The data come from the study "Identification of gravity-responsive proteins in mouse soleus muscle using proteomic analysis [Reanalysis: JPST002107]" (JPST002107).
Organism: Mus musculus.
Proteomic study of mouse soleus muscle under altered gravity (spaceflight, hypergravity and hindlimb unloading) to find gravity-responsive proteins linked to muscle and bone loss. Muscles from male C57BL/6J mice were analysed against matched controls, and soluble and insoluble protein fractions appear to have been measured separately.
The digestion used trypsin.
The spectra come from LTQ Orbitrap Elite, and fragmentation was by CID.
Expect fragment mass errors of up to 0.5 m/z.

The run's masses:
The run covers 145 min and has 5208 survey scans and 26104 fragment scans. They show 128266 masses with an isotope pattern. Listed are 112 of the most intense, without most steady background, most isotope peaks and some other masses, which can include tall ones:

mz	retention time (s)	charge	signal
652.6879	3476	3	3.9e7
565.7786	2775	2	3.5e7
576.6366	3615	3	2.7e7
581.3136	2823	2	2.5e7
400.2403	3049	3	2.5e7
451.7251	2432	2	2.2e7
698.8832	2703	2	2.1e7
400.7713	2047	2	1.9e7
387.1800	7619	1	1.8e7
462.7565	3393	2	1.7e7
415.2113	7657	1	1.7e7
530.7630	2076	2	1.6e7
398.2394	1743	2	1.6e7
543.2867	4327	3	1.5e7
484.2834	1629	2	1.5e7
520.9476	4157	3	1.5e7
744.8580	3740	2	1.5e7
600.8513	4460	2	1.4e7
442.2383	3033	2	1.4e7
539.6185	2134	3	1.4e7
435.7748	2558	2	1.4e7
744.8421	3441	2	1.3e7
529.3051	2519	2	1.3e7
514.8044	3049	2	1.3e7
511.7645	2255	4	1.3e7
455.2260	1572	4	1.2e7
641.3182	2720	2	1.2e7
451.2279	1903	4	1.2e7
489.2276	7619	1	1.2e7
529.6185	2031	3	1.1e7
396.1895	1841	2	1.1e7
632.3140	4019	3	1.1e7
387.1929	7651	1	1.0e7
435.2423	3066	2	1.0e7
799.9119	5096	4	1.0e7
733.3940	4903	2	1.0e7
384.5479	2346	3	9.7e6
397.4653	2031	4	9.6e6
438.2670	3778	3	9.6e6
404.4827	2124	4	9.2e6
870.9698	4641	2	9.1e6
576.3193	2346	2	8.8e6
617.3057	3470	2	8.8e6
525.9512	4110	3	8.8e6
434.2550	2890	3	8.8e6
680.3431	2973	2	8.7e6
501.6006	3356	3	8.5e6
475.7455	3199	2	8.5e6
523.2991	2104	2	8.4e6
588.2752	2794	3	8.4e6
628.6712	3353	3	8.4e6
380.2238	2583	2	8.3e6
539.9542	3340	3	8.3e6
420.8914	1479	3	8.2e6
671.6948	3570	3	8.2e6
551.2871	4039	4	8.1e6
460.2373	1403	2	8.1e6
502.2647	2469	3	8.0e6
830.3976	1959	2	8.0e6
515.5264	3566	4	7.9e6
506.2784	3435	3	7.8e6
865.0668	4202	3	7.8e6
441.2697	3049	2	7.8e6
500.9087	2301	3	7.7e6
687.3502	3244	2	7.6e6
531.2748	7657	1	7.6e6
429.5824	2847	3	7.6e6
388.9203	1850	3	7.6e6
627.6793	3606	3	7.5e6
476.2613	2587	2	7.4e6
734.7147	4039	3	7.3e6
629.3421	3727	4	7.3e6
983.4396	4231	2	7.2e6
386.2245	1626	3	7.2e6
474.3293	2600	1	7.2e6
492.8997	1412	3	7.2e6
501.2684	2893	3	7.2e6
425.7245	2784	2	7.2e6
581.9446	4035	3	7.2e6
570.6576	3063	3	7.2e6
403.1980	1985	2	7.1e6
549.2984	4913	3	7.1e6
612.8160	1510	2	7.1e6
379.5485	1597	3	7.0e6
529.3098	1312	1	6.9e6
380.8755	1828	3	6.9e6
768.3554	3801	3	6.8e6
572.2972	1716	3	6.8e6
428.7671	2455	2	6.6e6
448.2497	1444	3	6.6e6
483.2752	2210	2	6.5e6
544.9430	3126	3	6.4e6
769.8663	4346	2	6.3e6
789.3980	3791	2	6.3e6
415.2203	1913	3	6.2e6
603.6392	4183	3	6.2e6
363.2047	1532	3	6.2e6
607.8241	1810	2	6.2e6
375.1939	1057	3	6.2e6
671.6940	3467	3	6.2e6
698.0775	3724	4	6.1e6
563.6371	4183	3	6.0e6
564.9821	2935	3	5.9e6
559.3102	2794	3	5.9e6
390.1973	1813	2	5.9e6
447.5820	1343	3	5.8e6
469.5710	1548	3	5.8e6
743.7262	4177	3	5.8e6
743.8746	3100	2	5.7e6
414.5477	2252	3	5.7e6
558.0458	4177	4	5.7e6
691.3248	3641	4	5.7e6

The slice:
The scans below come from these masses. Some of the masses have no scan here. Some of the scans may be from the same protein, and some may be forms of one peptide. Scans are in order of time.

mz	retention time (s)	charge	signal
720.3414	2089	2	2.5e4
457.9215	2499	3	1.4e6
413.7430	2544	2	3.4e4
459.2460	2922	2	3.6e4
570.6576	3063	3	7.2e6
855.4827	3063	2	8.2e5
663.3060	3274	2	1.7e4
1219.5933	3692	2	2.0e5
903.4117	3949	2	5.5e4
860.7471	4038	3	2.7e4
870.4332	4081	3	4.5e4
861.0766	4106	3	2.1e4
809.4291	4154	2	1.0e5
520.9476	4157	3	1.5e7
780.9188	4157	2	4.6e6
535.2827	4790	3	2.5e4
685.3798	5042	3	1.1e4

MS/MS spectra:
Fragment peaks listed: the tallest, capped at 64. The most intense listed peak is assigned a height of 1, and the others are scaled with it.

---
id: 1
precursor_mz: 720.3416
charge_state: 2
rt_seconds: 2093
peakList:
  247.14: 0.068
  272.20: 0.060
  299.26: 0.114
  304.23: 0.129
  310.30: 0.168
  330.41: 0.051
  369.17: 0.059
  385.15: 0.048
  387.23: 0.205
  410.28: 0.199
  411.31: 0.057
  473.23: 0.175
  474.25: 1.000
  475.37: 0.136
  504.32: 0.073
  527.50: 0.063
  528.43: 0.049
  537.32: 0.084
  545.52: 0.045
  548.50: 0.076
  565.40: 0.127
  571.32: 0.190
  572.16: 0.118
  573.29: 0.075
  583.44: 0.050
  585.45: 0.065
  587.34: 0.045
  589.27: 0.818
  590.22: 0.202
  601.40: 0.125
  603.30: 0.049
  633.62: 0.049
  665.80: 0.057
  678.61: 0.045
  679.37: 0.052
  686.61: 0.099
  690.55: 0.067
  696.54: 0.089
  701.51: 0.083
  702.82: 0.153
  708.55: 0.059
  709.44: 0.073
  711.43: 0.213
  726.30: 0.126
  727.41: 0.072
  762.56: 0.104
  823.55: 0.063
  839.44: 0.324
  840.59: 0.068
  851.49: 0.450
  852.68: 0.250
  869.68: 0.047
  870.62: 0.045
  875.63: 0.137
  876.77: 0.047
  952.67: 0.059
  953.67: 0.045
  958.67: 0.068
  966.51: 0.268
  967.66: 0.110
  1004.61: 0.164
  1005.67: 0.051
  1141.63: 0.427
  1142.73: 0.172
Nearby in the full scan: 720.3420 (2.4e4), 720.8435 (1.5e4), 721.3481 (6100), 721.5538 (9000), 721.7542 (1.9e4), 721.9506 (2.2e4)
Fragment annotation:
mz,ion
299.26,b2
304.23,y2
504.32,y4
537.32,a4
548.50,b4-17
565.40,b4
571.32,y9^2
678.61,b5
711.43,parent-18^2
762.56,y6
875.63,y7
876.77,y7 M+1
1004.61,y8
1005.67,y8 M+1
1141.63,y9
1142.73,y9 M+1
Candidate: (cam)-IQHELEEAEER (prob. 35%); or (cam)-LQHELEEAEER (prob. 35%); or another sequence or form (prob. 30%)
The sequence fits with Ile and with Leu.
From: Myosin-2 (Myh2, G3UW82) (or a close relative), if the peptide is right

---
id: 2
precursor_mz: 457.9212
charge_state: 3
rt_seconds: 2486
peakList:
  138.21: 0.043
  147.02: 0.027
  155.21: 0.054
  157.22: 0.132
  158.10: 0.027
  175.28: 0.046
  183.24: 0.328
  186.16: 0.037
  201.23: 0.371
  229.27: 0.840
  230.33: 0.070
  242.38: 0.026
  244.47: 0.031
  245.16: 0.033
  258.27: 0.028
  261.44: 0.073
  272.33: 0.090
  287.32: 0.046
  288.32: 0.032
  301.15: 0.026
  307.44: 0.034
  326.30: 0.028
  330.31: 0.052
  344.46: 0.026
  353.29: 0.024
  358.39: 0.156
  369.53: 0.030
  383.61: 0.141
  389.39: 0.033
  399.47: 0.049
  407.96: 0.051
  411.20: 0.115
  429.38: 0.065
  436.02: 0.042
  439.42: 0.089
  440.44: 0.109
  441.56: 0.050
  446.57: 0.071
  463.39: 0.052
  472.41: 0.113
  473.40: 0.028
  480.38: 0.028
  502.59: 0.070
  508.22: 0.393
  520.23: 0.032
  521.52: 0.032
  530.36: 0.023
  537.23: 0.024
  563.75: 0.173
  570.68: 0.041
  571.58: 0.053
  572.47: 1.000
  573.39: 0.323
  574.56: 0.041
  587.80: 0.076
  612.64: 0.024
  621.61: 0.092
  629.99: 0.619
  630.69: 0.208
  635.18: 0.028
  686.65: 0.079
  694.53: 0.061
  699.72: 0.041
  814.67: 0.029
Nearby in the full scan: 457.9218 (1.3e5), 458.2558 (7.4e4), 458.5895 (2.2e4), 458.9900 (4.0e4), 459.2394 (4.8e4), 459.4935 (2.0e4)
Fragment annotation:
mz,ion
201.23,a2
229.27,b2
261.44,y3
272.33,y8^3
330.31,a3
358.39,b3
389.39,y4
407.96,y8^2
411.20,b4-18
429.38,b4
472.41,y9^2
502.59,y5
508.22,y10^2
563.75,y11-18^2
572.47,y11^2
629.99,y12^2
814.67,y8
Candidate: LDEAEQLALKGGK (prob. 50%); or LDEAEQIALKGGK (prob. 50%)
The sequence fits with Ile and with Leu.
From: Myosin-2 (Myh2, G3UW82) (or a close relative)

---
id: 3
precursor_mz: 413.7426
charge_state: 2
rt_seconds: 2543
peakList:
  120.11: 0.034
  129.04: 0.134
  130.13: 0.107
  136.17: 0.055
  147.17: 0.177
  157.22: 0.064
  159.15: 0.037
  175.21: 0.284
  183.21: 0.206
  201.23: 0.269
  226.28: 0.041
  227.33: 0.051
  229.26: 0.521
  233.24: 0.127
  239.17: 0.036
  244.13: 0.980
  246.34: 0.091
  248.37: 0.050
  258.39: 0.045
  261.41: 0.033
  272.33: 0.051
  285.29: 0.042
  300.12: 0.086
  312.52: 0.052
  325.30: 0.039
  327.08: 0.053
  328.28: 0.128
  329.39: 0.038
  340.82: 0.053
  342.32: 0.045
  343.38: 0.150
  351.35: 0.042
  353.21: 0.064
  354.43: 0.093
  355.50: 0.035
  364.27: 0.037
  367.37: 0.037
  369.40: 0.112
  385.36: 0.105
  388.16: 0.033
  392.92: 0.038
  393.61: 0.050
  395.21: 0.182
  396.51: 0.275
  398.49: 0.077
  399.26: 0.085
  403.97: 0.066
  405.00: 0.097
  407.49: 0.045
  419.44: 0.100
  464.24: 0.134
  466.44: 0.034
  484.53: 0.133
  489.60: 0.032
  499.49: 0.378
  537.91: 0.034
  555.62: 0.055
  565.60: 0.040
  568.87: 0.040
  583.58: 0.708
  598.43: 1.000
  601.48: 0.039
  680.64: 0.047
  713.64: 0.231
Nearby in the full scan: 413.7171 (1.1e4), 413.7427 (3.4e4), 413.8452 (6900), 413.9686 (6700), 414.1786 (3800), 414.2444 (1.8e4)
Fragment annotation:
mz,ion
147.17,y1
201.23,a2
226.28,y2-18
227.33,y2-17
229.26,b2
244.13,y2
300.12,y5^2 or a3
325.30,y3-18
328.28,b3
343.38,y3
405.00,parent-18^2
466.44,b4-18
484.53,b4
499.49,y4
565.60,b5-18
583.58,b5
598.43,y5
680.64,b6
713.64,y6
Candidate: LDVRVPQ (prob. 99%)
From: Myosin-binding protein C, fast-type (Mybpc2, Q5XKE0)

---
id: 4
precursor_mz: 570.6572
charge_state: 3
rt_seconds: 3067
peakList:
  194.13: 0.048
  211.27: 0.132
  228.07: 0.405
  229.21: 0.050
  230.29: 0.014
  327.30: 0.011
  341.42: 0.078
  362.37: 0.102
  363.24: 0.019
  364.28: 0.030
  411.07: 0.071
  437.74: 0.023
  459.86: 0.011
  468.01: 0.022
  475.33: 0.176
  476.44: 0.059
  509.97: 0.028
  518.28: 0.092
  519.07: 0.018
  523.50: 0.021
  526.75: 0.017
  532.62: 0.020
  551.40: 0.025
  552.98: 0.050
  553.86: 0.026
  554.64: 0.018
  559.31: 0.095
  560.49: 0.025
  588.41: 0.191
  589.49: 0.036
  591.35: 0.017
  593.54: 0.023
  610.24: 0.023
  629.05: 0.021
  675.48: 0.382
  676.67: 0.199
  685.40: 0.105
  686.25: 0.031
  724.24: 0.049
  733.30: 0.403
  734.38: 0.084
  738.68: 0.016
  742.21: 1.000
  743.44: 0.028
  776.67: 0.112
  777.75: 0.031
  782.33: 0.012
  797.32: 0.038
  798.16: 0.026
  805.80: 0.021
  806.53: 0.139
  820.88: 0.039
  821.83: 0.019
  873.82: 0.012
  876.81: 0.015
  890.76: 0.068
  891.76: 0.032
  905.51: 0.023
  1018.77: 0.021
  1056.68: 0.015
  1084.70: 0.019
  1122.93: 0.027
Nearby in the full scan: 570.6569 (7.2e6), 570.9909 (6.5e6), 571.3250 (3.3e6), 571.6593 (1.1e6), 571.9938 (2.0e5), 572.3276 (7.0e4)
Fragment annotation:
mz,ion
211.27,b2-17
228.07,b2 or b4^2
341.42,b3
362.37,y3
363.24,y3 M+1
411.07,b7^2
468.01,b8^2
475.33,y4
476.44,y4 M+1
518.28,b9^2
588.41,y5
589.49,y5 M+1
629.05,y11^2
675.48,y6
676.67,y6 M+1
685.40,y12^2
733.30,y13-18^2
742.21,y13^2
776.67,y7
777.75,y7 M+1
890.76,y8
891.76,y8 M+1
1018.77,y9
1122.93,b10
Candidate: VQLLHTQNTSLINTK (prob. 99%)
From: Myosin-2 (Myh2, G3UW82) (or a close relative)

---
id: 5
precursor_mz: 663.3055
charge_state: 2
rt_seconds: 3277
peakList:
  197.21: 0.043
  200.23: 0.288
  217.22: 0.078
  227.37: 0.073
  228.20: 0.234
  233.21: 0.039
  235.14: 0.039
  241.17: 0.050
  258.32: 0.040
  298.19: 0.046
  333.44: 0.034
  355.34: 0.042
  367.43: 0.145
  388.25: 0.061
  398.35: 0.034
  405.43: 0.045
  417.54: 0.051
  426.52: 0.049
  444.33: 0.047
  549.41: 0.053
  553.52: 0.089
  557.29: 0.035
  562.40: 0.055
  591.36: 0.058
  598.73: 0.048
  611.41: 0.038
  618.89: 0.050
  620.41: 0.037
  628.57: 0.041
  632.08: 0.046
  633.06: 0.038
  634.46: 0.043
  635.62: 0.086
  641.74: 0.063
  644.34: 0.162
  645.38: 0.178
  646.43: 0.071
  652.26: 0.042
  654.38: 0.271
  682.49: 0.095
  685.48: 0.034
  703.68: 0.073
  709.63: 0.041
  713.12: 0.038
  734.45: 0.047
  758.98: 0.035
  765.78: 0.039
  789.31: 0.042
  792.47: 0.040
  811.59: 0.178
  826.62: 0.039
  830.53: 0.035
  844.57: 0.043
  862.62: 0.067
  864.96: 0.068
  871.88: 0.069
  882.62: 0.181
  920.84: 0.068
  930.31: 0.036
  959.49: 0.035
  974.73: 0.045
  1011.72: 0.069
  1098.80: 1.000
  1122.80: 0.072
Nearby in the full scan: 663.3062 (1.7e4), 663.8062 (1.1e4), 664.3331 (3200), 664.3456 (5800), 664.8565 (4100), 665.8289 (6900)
Fragment annotation: no ion series assigned
Candidate: no reliable match

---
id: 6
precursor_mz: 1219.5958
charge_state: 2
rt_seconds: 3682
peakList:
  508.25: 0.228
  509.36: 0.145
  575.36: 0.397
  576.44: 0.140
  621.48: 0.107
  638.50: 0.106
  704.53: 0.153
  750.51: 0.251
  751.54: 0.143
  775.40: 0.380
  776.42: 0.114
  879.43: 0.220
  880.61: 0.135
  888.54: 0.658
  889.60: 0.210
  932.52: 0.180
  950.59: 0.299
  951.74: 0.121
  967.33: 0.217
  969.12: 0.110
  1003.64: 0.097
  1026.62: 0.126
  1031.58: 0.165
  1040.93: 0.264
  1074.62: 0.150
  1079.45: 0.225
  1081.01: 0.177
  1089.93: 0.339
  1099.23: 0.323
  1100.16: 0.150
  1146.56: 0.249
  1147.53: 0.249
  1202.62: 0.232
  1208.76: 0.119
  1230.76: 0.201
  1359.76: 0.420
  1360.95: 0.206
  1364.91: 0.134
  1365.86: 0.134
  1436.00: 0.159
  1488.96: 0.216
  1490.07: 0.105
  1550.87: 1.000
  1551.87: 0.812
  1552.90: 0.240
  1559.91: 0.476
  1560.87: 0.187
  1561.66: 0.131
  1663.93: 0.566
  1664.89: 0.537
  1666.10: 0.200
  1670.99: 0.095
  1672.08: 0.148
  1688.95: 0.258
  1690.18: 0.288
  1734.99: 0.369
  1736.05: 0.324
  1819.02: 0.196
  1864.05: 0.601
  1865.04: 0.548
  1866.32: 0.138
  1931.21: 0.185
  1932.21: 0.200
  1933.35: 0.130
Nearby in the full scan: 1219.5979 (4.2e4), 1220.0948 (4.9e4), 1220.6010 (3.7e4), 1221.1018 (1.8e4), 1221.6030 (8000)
Fragment annotation:
mz,ion
508.25,b4
575.36,y5
576.44,y5 M+1
621.48,b5
704.53,y6
750.51,b6
751.54,b6 M+1
775.40,y7
776.42,y7 M+1
879.43,b7
880.61,b7 M+1
888.54,y8
889.60,y8 M+1
932.52,b8-18
950.59,b8
951.74,b8 M+1
1003.64,y9
1074.62,y10
1089.93,b19^2
1099.23,y19^2
1208.76,b10
1230.76,y11
1359.76,y12
1360.95,y12 M+1
1364.91,b11
1365.86,b11 M+1
1488.96,y13
1490.07,y13 M+1
1550.87,b13
1551.87,b13 M+1
1559.91,y14
1560.87,y14 M+1
1663.93,b14
1664.89,b14 M+1
1670.99,y15-18
1688.95,y15
1734.99,b15
1736.05,b15 M+1
1864.05,b16
1865.04,b16 M+1
Candidate: IQHELEEAEERADIAESQVNK (prob. 50%); or LQHELEEAEERADIAESQVNK (prob. 50%)
The sequence fits with Ile and with Leu.
From: Myosin-2 (Myh2, G3UW82) (or a close relative)

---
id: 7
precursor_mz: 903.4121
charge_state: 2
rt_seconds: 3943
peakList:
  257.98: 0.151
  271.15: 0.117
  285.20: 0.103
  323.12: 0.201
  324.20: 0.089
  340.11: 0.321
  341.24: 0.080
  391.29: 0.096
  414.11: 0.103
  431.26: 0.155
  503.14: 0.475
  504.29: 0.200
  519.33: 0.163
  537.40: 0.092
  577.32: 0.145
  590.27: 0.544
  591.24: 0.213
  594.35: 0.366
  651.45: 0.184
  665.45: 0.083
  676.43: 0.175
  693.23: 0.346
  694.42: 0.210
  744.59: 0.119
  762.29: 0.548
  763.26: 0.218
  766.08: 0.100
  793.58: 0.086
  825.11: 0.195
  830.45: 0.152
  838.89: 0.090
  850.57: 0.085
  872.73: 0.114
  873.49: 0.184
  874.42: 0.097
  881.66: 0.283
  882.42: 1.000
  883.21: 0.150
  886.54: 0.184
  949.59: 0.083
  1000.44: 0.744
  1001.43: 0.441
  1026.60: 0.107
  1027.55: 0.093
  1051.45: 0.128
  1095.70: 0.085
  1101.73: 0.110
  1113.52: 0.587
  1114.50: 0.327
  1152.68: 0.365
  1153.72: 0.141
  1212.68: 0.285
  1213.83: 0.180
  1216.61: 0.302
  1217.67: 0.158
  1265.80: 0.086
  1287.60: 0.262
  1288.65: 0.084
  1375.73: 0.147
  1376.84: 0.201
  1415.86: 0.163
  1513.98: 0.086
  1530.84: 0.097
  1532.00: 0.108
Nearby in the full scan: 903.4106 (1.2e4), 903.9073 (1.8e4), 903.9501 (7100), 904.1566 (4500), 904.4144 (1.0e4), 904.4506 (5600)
Fragment annotation:
mz,ion
271.15,b2
391.29,y3
414.11,b3-17
431.26,b3
519.33,y4
577.32,b4-17
590.27,y5
591.24,y5 M+1
594.35,b4
665.45,a5
676.43,b5-17
693.23,b5
762.29,y7
763.26,y7 M+1
766.08,b13^2
825.11,y14^2
1000.44,y9
1001.43,y9 M+1
1026.60,b8-18
1113.52,y10
1114.50,y10 M+1
1212.68,y11
1213.83,y11 M+1
1216.61,b10
1217.67,b10 M+1
1287.60,b11
1288.65,b11 M+1
1375.73,y12
1415.86,b12
1530.84,b13
1532.00,b13 M+1
Candidate: (carb)-NIC(cam)YVITHGDAKDQE (prob. 75%); or another sequence or form (prob. 25%)
From: Myosin regulatory light chain 11 (Myl11, P97457), if the peptide is right

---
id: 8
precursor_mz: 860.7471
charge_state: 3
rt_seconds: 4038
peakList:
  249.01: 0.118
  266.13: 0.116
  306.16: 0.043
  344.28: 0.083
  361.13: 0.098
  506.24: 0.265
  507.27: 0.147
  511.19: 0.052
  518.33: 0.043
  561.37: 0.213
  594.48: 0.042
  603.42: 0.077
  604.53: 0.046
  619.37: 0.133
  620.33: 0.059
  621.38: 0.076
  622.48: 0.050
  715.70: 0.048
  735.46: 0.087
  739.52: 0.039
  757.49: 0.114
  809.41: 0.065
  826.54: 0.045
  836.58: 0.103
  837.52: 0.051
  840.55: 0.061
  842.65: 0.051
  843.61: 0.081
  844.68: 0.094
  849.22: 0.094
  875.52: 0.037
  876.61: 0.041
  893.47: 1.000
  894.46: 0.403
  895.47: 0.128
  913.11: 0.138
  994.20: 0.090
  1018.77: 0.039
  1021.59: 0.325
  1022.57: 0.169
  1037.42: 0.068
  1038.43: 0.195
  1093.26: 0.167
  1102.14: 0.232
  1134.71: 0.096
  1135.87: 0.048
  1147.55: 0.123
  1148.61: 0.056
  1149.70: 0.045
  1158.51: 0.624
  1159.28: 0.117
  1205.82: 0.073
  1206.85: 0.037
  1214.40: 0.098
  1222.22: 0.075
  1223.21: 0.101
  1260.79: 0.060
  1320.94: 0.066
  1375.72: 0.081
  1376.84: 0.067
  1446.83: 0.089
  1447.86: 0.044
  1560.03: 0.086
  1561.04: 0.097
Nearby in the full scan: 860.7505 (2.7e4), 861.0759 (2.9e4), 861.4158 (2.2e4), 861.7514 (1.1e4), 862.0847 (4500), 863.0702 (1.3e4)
Fragment annotation:
mz,ion
266.13,b2
306.16,y2
361.13,b3-18
506.24,y4
621.38,y5
735.46,y6
739.52,b6-18
757.49,b6
836.58,y7
837.52,y7 M+1
840.55,b7-18
844.68,b14^2
875.52,y8-18
893.47,y8
894.46,y8 M+1
994.20,y17^2
1021.59,y9
1022.57,y9 M+1
1037.42,y18^2
1038.43,b18^2
1134.71,y10
1135.87,y10 M+1
1147.55,b9
1148.61,b9 M+1
1158.51,y20^2
1205.82,y11
1206.85,y11 M+1
1222.22,y21^2
1260.79,b10
1320.94,y12
1375.72,b11
1376.84,b11 M+1
1446.83,b12
1447.86,b12 M+1
Candidate: HQIQSYTC(cam)EIDALKGTNDSLMR (prob. 99%)
From: Desmin (Des, P31001)

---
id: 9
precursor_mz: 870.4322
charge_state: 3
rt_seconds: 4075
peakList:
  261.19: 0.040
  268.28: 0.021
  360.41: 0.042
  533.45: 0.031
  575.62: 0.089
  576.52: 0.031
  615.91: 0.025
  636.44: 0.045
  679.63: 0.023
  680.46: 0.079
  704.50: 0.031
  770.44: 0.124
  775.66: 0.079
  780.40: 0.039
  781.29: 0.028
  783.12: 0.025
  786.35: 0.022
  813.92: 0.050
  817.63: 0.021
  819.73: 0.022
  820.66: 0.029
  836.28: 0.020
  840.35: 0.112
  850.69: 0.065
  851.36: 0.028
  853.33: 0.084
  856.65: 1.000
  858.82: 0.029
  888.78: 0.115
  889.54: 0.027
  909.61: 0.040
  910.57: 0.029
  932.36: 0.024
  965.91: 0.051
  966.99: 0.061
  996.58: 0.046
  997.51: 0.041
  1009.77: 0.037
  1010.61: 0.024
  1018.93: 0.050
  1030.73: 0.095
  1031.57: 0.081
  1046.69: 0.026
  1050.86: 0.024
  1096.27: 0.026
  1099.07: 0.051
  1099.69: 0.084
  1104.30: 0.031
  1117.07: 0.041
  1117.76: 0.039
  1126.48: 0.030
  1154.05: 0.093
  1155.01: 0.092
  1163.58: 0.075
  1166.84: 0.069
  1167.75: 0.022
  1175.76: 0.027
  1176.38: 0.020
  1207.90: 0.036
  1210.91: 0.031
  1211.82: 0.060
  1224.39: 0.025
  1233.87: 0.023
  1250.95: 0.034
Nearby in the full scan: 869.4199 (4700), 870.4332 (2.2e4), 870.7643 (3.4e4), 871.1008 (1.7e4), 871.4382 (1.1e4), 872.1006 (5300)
Fragment annotation:
mz,ion
360.41,y3
575.62,y5
576.52,y5 M+1
679.63,b5
704.50,y6
888.78,y8
1030.73,y18^2
1050.86,b8
1250.95,b10
Candidate: (carb)-KIQHELEEAEERADIAESQVNK (prob. 40%); or (carb)-KLQHELEEAEERADIAESQVNK (prob. 40%); or K(carb)IQHELEEAEERADIAESQVNK (prob. 10%)
From: Myosin-2 (Myh2, G3UW82) (or a close relative)

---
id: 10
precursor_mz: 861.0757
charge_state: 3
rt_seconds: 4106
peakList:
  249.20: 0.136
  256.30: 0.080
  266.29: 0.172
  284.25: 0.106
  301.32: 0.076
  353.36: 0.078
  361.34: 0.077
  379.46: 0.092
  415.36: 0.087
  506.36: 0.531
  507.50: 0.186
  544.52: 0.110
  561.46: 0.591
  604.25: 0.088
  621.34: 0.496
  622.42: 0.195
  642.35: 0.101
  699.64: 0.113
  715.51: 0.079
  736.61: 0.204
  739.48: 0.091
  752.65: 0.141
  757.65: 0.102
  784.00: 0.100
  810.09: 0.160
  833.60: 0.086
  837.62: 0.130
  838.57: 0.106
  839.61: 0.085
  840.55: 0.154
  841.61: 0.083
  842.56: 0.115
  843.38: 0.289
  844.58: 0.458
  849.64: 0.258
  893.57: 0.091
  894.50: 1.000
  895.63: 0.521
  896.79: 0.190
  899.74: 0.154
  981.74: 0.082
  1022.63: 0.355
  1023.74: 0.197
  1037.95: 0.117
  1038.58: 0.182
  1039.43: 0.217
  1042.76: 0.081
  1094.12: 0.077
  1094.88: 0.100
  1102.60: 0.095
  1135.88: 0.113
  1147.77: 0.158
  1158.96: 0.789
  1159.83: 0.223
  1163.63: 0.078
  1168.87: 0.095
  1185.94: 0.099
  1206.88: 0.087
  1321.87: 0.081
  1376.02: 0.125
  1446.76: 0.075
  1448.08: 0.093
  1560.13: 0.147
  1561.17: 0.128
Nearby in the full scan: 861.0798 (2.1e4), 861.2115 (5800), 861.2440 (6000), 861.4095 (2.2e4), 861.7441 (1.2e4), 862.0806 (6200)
Compared with scan 8, this peptide measures about 0.99 Da heavier. The peaks in common include scan 8's b2, b6, b9, b12, b14^2, y4, y5 and y20^2.
Fragment annotation:
mz,ion
249.20,b2-17
266.29,b2
361.34,b3-18
379.46,b3 or b6^2
506.36,y4
604.25,y11^2
621.34,y5
622.42,y5 M+1
736.61,y6
739.48,b6-18
757.65,b6
837.62,y7
840.55,b7-18
841.61,b7-18 M+1
844.58,b14^2
894.50,y8
895.63,y8 M+1
1022.63,y9
1023.74,y9 M+1
1135.88,y10
1147.77,b9
1158.96,y20^2
1206.88,y11
1321.87,y12
1446.76,b12
Candidate: HQIQSYTC(cam)EIDALKGTN(deam)DSLMR (prob. 90%)
From: Desmin (Des, P31001)

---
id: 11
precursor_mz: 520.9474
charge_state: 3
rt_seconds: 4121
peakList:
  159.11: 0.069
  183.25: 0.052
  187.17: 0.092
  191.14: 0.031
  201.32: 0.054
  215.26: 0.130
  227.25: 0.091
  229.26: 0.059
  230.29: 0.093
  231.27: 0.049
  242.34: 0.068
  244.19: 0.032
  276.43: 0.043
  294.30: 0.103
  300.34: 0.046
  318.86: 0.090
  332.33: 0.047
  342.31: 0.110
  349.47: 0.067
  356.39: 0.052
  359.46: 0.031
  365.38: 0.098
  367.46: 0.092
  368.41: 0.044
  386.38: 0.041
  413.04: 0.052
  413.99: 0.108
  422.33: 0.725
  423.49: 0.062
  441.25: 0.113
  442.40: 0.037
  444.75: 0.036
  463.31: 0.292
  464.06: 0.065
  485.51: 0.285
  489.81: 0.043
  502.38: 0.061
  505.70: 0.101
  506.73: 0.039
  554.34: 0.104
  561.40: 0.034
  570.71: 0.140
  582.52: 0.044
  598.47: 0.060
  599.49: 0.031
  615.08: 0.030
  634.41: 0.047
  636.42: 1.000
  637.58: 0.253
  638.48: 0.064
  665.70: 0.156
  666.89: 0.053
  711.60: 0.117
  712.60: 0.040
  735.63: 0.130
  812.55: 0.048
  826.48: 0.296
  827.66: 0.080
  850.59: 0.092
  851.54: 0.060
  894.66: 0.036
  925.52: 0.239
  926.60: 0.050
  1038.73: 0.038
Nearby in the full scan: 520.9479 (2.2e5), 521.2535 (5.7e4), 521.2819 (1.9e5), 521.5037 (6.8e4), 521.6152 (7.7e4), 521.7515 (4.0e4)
Fragment annotation:
mz,ion
242.34,b2
294.30,y2
318.86,y6^2
342.31,a4
356.39,b7^2
365.38,y3
413.99,b8^2
422.33,y4
423.49,y4 M+1
463.31,b9^2
485.51,b5
554.34,a6
570.71,b11^2
582.52,b6
634.41,b13^2
636.42,y6
637.58,y6 M+1
711.60,b7
712.60,b7 M+1
735.63,y7
826.48,b8
827.66,b8 M+1
850.59,y8
851.54,y8 M+1
925.52,b9
926.60,b9 M+1
1038.73,b10
Candidate: LKGADPEDVITGAFK (prob. 99%)
From: Myosin regulatory light chain 11 (Myl11, P97457)

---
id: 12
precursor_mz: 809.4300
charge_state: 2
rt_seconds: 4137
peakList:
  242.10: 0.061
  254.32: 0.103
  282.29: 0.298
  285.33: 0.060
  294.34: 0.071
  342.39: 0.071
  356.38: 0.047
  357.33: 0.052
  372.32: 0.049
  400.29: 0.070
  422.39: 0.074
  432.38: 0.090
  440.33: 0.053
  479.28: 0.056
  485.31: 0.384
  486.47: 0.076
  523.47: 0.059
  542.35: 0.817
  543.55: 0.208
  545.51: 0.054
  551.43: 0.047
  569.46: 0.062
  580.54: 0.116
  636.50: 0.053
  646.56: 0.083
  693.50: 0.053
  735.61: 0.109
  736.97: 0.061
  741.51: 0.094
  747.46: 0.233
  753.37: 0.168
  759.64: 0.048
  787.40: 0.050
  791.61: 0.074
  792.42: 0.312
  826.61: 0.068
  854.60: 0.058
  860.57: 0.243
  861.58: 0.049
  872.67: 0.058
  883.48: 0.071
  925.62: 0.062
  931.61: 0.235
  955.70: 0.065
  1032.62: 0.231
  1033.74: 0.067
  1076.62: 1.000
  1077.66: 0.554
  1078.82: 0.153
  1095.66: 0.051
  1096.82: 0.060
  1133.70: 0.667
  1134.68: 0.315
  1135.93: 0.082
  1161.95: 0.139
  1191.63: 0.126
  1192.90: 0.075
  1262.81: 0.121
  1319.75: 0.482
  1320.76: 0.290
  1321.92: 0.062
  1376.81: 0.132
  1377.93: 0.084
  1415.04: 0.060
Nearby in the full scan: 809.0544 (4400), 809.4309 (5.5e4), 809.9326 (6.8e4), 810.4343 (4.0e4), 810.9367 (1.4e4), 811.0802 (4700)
Fragment annotation:
mz,ion
282.29,b2-17
294.34,y2
356.38,b3
422.39,y4
523.47,y5
542.35,b5
636.50,y6
735.61,y7
753.37,y14^2
883.48,b8
1076.62,y10
1077.66,y10 M+1
1095.66,b10
1191.63,y11
1262.81,y12
1319.75,y13
1320.76,y13 M+1
Candidate: LK(cam)GADPEDVITGAFK (prob. 45%); or (cam)-LKGADPEDVITGAFK (prob. 30%); or another sequence or form (prob. 25%)
The site of the modification is ambiguous.
From: Myosin regulatory light chain 11 (Myl11, P97457), if the peptide is right

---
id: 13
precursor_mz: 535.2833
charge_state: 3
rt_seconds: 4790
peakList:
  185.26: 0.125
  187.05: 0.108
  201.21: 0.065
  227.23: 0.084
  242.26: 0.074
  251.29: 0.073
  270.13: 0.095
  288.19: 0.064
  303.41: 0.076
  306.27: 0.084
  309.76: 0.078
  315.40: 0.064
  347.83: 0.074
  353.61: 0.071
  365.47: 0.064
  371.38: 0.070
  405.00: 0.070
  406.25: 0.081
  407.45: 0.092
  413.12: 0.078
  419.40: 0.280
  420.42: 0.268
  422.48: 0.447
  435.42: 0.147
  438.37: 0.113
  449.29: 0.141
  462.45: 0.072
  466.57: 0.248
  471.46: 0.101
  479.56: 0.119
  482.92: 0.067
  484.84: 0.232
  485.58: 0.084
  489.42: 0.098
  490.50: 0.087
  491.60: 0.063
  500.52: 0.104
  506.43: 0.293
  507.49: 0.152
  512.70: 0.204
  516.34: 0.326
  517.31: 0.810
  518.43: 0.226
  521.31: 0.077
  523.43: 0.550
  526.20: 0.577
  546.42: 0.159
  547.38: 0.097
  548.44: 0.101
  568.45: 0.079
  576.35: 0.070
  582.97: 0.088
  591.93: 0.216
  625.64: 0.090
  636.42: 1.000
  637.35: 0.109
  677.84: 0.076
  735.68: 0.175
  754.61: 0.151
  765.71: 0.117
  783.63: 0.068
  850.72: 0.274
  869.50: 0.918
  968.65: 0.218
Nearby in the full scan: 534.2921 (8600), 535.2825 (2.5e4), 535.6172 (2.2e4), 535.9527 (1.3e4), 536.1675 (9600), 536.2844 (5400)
Fragment annotation: no ion series assigned
Candidate: unidentified

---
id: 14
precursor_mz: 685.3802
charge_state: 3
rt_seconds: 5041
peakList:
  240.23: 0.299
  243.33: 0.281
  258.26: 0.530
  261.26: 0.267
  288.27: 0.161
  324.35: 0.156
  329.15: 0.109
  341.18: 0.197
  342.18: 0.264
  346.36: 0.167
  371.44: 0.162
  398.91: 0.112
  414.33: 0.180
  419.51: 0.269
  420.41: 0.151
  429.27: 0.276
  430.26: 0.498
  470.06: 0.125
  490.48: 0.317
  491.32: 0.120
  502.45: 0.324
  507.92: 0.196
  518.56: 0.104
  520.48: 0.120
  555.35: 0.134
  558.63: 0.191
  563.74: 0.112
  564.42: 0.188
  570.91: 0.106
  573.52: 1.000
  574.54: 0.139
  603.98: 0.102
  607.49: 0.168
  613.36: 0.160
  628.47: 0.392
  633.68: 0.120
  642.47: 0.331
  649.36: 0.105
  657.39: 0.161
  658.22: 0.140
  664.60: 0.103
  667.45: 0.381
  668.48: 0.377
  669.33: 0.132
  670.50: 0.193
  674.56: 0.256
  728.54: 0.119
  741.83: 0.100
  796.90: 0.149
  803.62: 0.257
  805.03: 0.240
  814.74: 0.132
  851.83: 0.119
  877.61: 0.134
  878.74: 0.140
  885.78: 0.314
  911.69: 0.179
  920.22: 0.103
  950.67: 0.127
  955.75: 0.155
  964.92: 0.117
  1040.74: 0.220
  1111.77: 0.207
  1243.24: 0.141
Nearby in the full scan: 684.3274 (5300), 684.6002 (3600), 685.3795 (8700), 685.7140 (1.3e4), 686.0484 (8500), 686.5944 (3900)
Fragment annotation:
mz,ion
258.26,a2
261.26,y3
398.91,b6^2
414.33,b3
502.45,y5
507.92,y10^2
573.52,y6
574.54,y6 M+1
628.47,y17^3
741.83,b12^2
814.74,y8
911.69,b7
1040.74,b8
1111.77,b9
Candidate: (cam)-DLQLRLDEAEQLALKGGK (prob. 50%); or D(cam)LQLRLDEAEQLALKGGK (prob. 5%); or DLQLRLD(cam)EAEQLALKGGK (prob. 5%); or another sequence or form (prob. 40%)
The site of the modification is ambiguous.
From: Myosin-2 (Myh2, G3UW82), if the peptide is right

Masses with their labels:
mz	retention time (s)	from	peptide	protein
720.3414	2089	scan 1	(cam)-IQHELEEAEER (only a guess)	Myh2 (or a close relative), if the peptide is right
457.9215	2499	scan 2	LDEAEQLALKGGK (I or L uncertain)	Myh2 (or a close relative)
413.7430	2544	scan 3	LDVRVPQ	Mybpc2
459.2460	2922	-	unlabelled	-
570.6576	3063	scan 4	VQLLHTQNTSLINTK	Myh2 (or a close relative)
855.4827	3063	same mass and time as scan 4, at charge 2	VQLLHTQNTSLINTK	Myh2 (or a close relative)
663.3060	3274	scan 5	unlabelled	-
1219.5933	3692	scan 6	IQHELEEAEERADIAESQVNK (I or L uncertain)	Myh2 (or a close relative)
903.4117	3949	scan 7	(carb)-NIC(cam)YVITHGDAKDQE (uncertain)	Myl11, if the peptide is right
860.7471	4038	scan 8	HQIQSYTC(cam)EIDALKGTNDSLMR	Des
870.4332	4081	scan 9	(carb)-KIQHELEEAEERADIAESQVNK (site uncertain)	Myh2 (or a close relative)
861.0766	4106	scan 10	HQIQSYTC(cam)EIDALKGTN(deam)DSLMR	Des
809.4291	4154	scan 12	LK(cam)GADPEDVITGAFK (only a guess)	Myl11, if the peptide is right
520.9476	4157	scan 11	LKGADPEDVITGAFK	Myl11
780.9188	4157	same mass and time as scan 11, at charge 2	LKGADPEDVITGAFK	Myl11
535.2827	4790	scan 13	unlabelled	-
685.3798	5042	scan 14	(cam)-DLQLRLDEAEQLALKGGK (uncertain)	Myh2, if the peptide is right

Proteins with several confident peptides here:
- Scans 2, 4, 6 and 9: 4 peptides of Myosin-2 (Myh2, G3UW82). These scans cover residues 1720-1734, 1804-1816 and 1905-1926 of its 1942 residues. Each could also come from a close relative. Scans 1 and 14 may belong here too.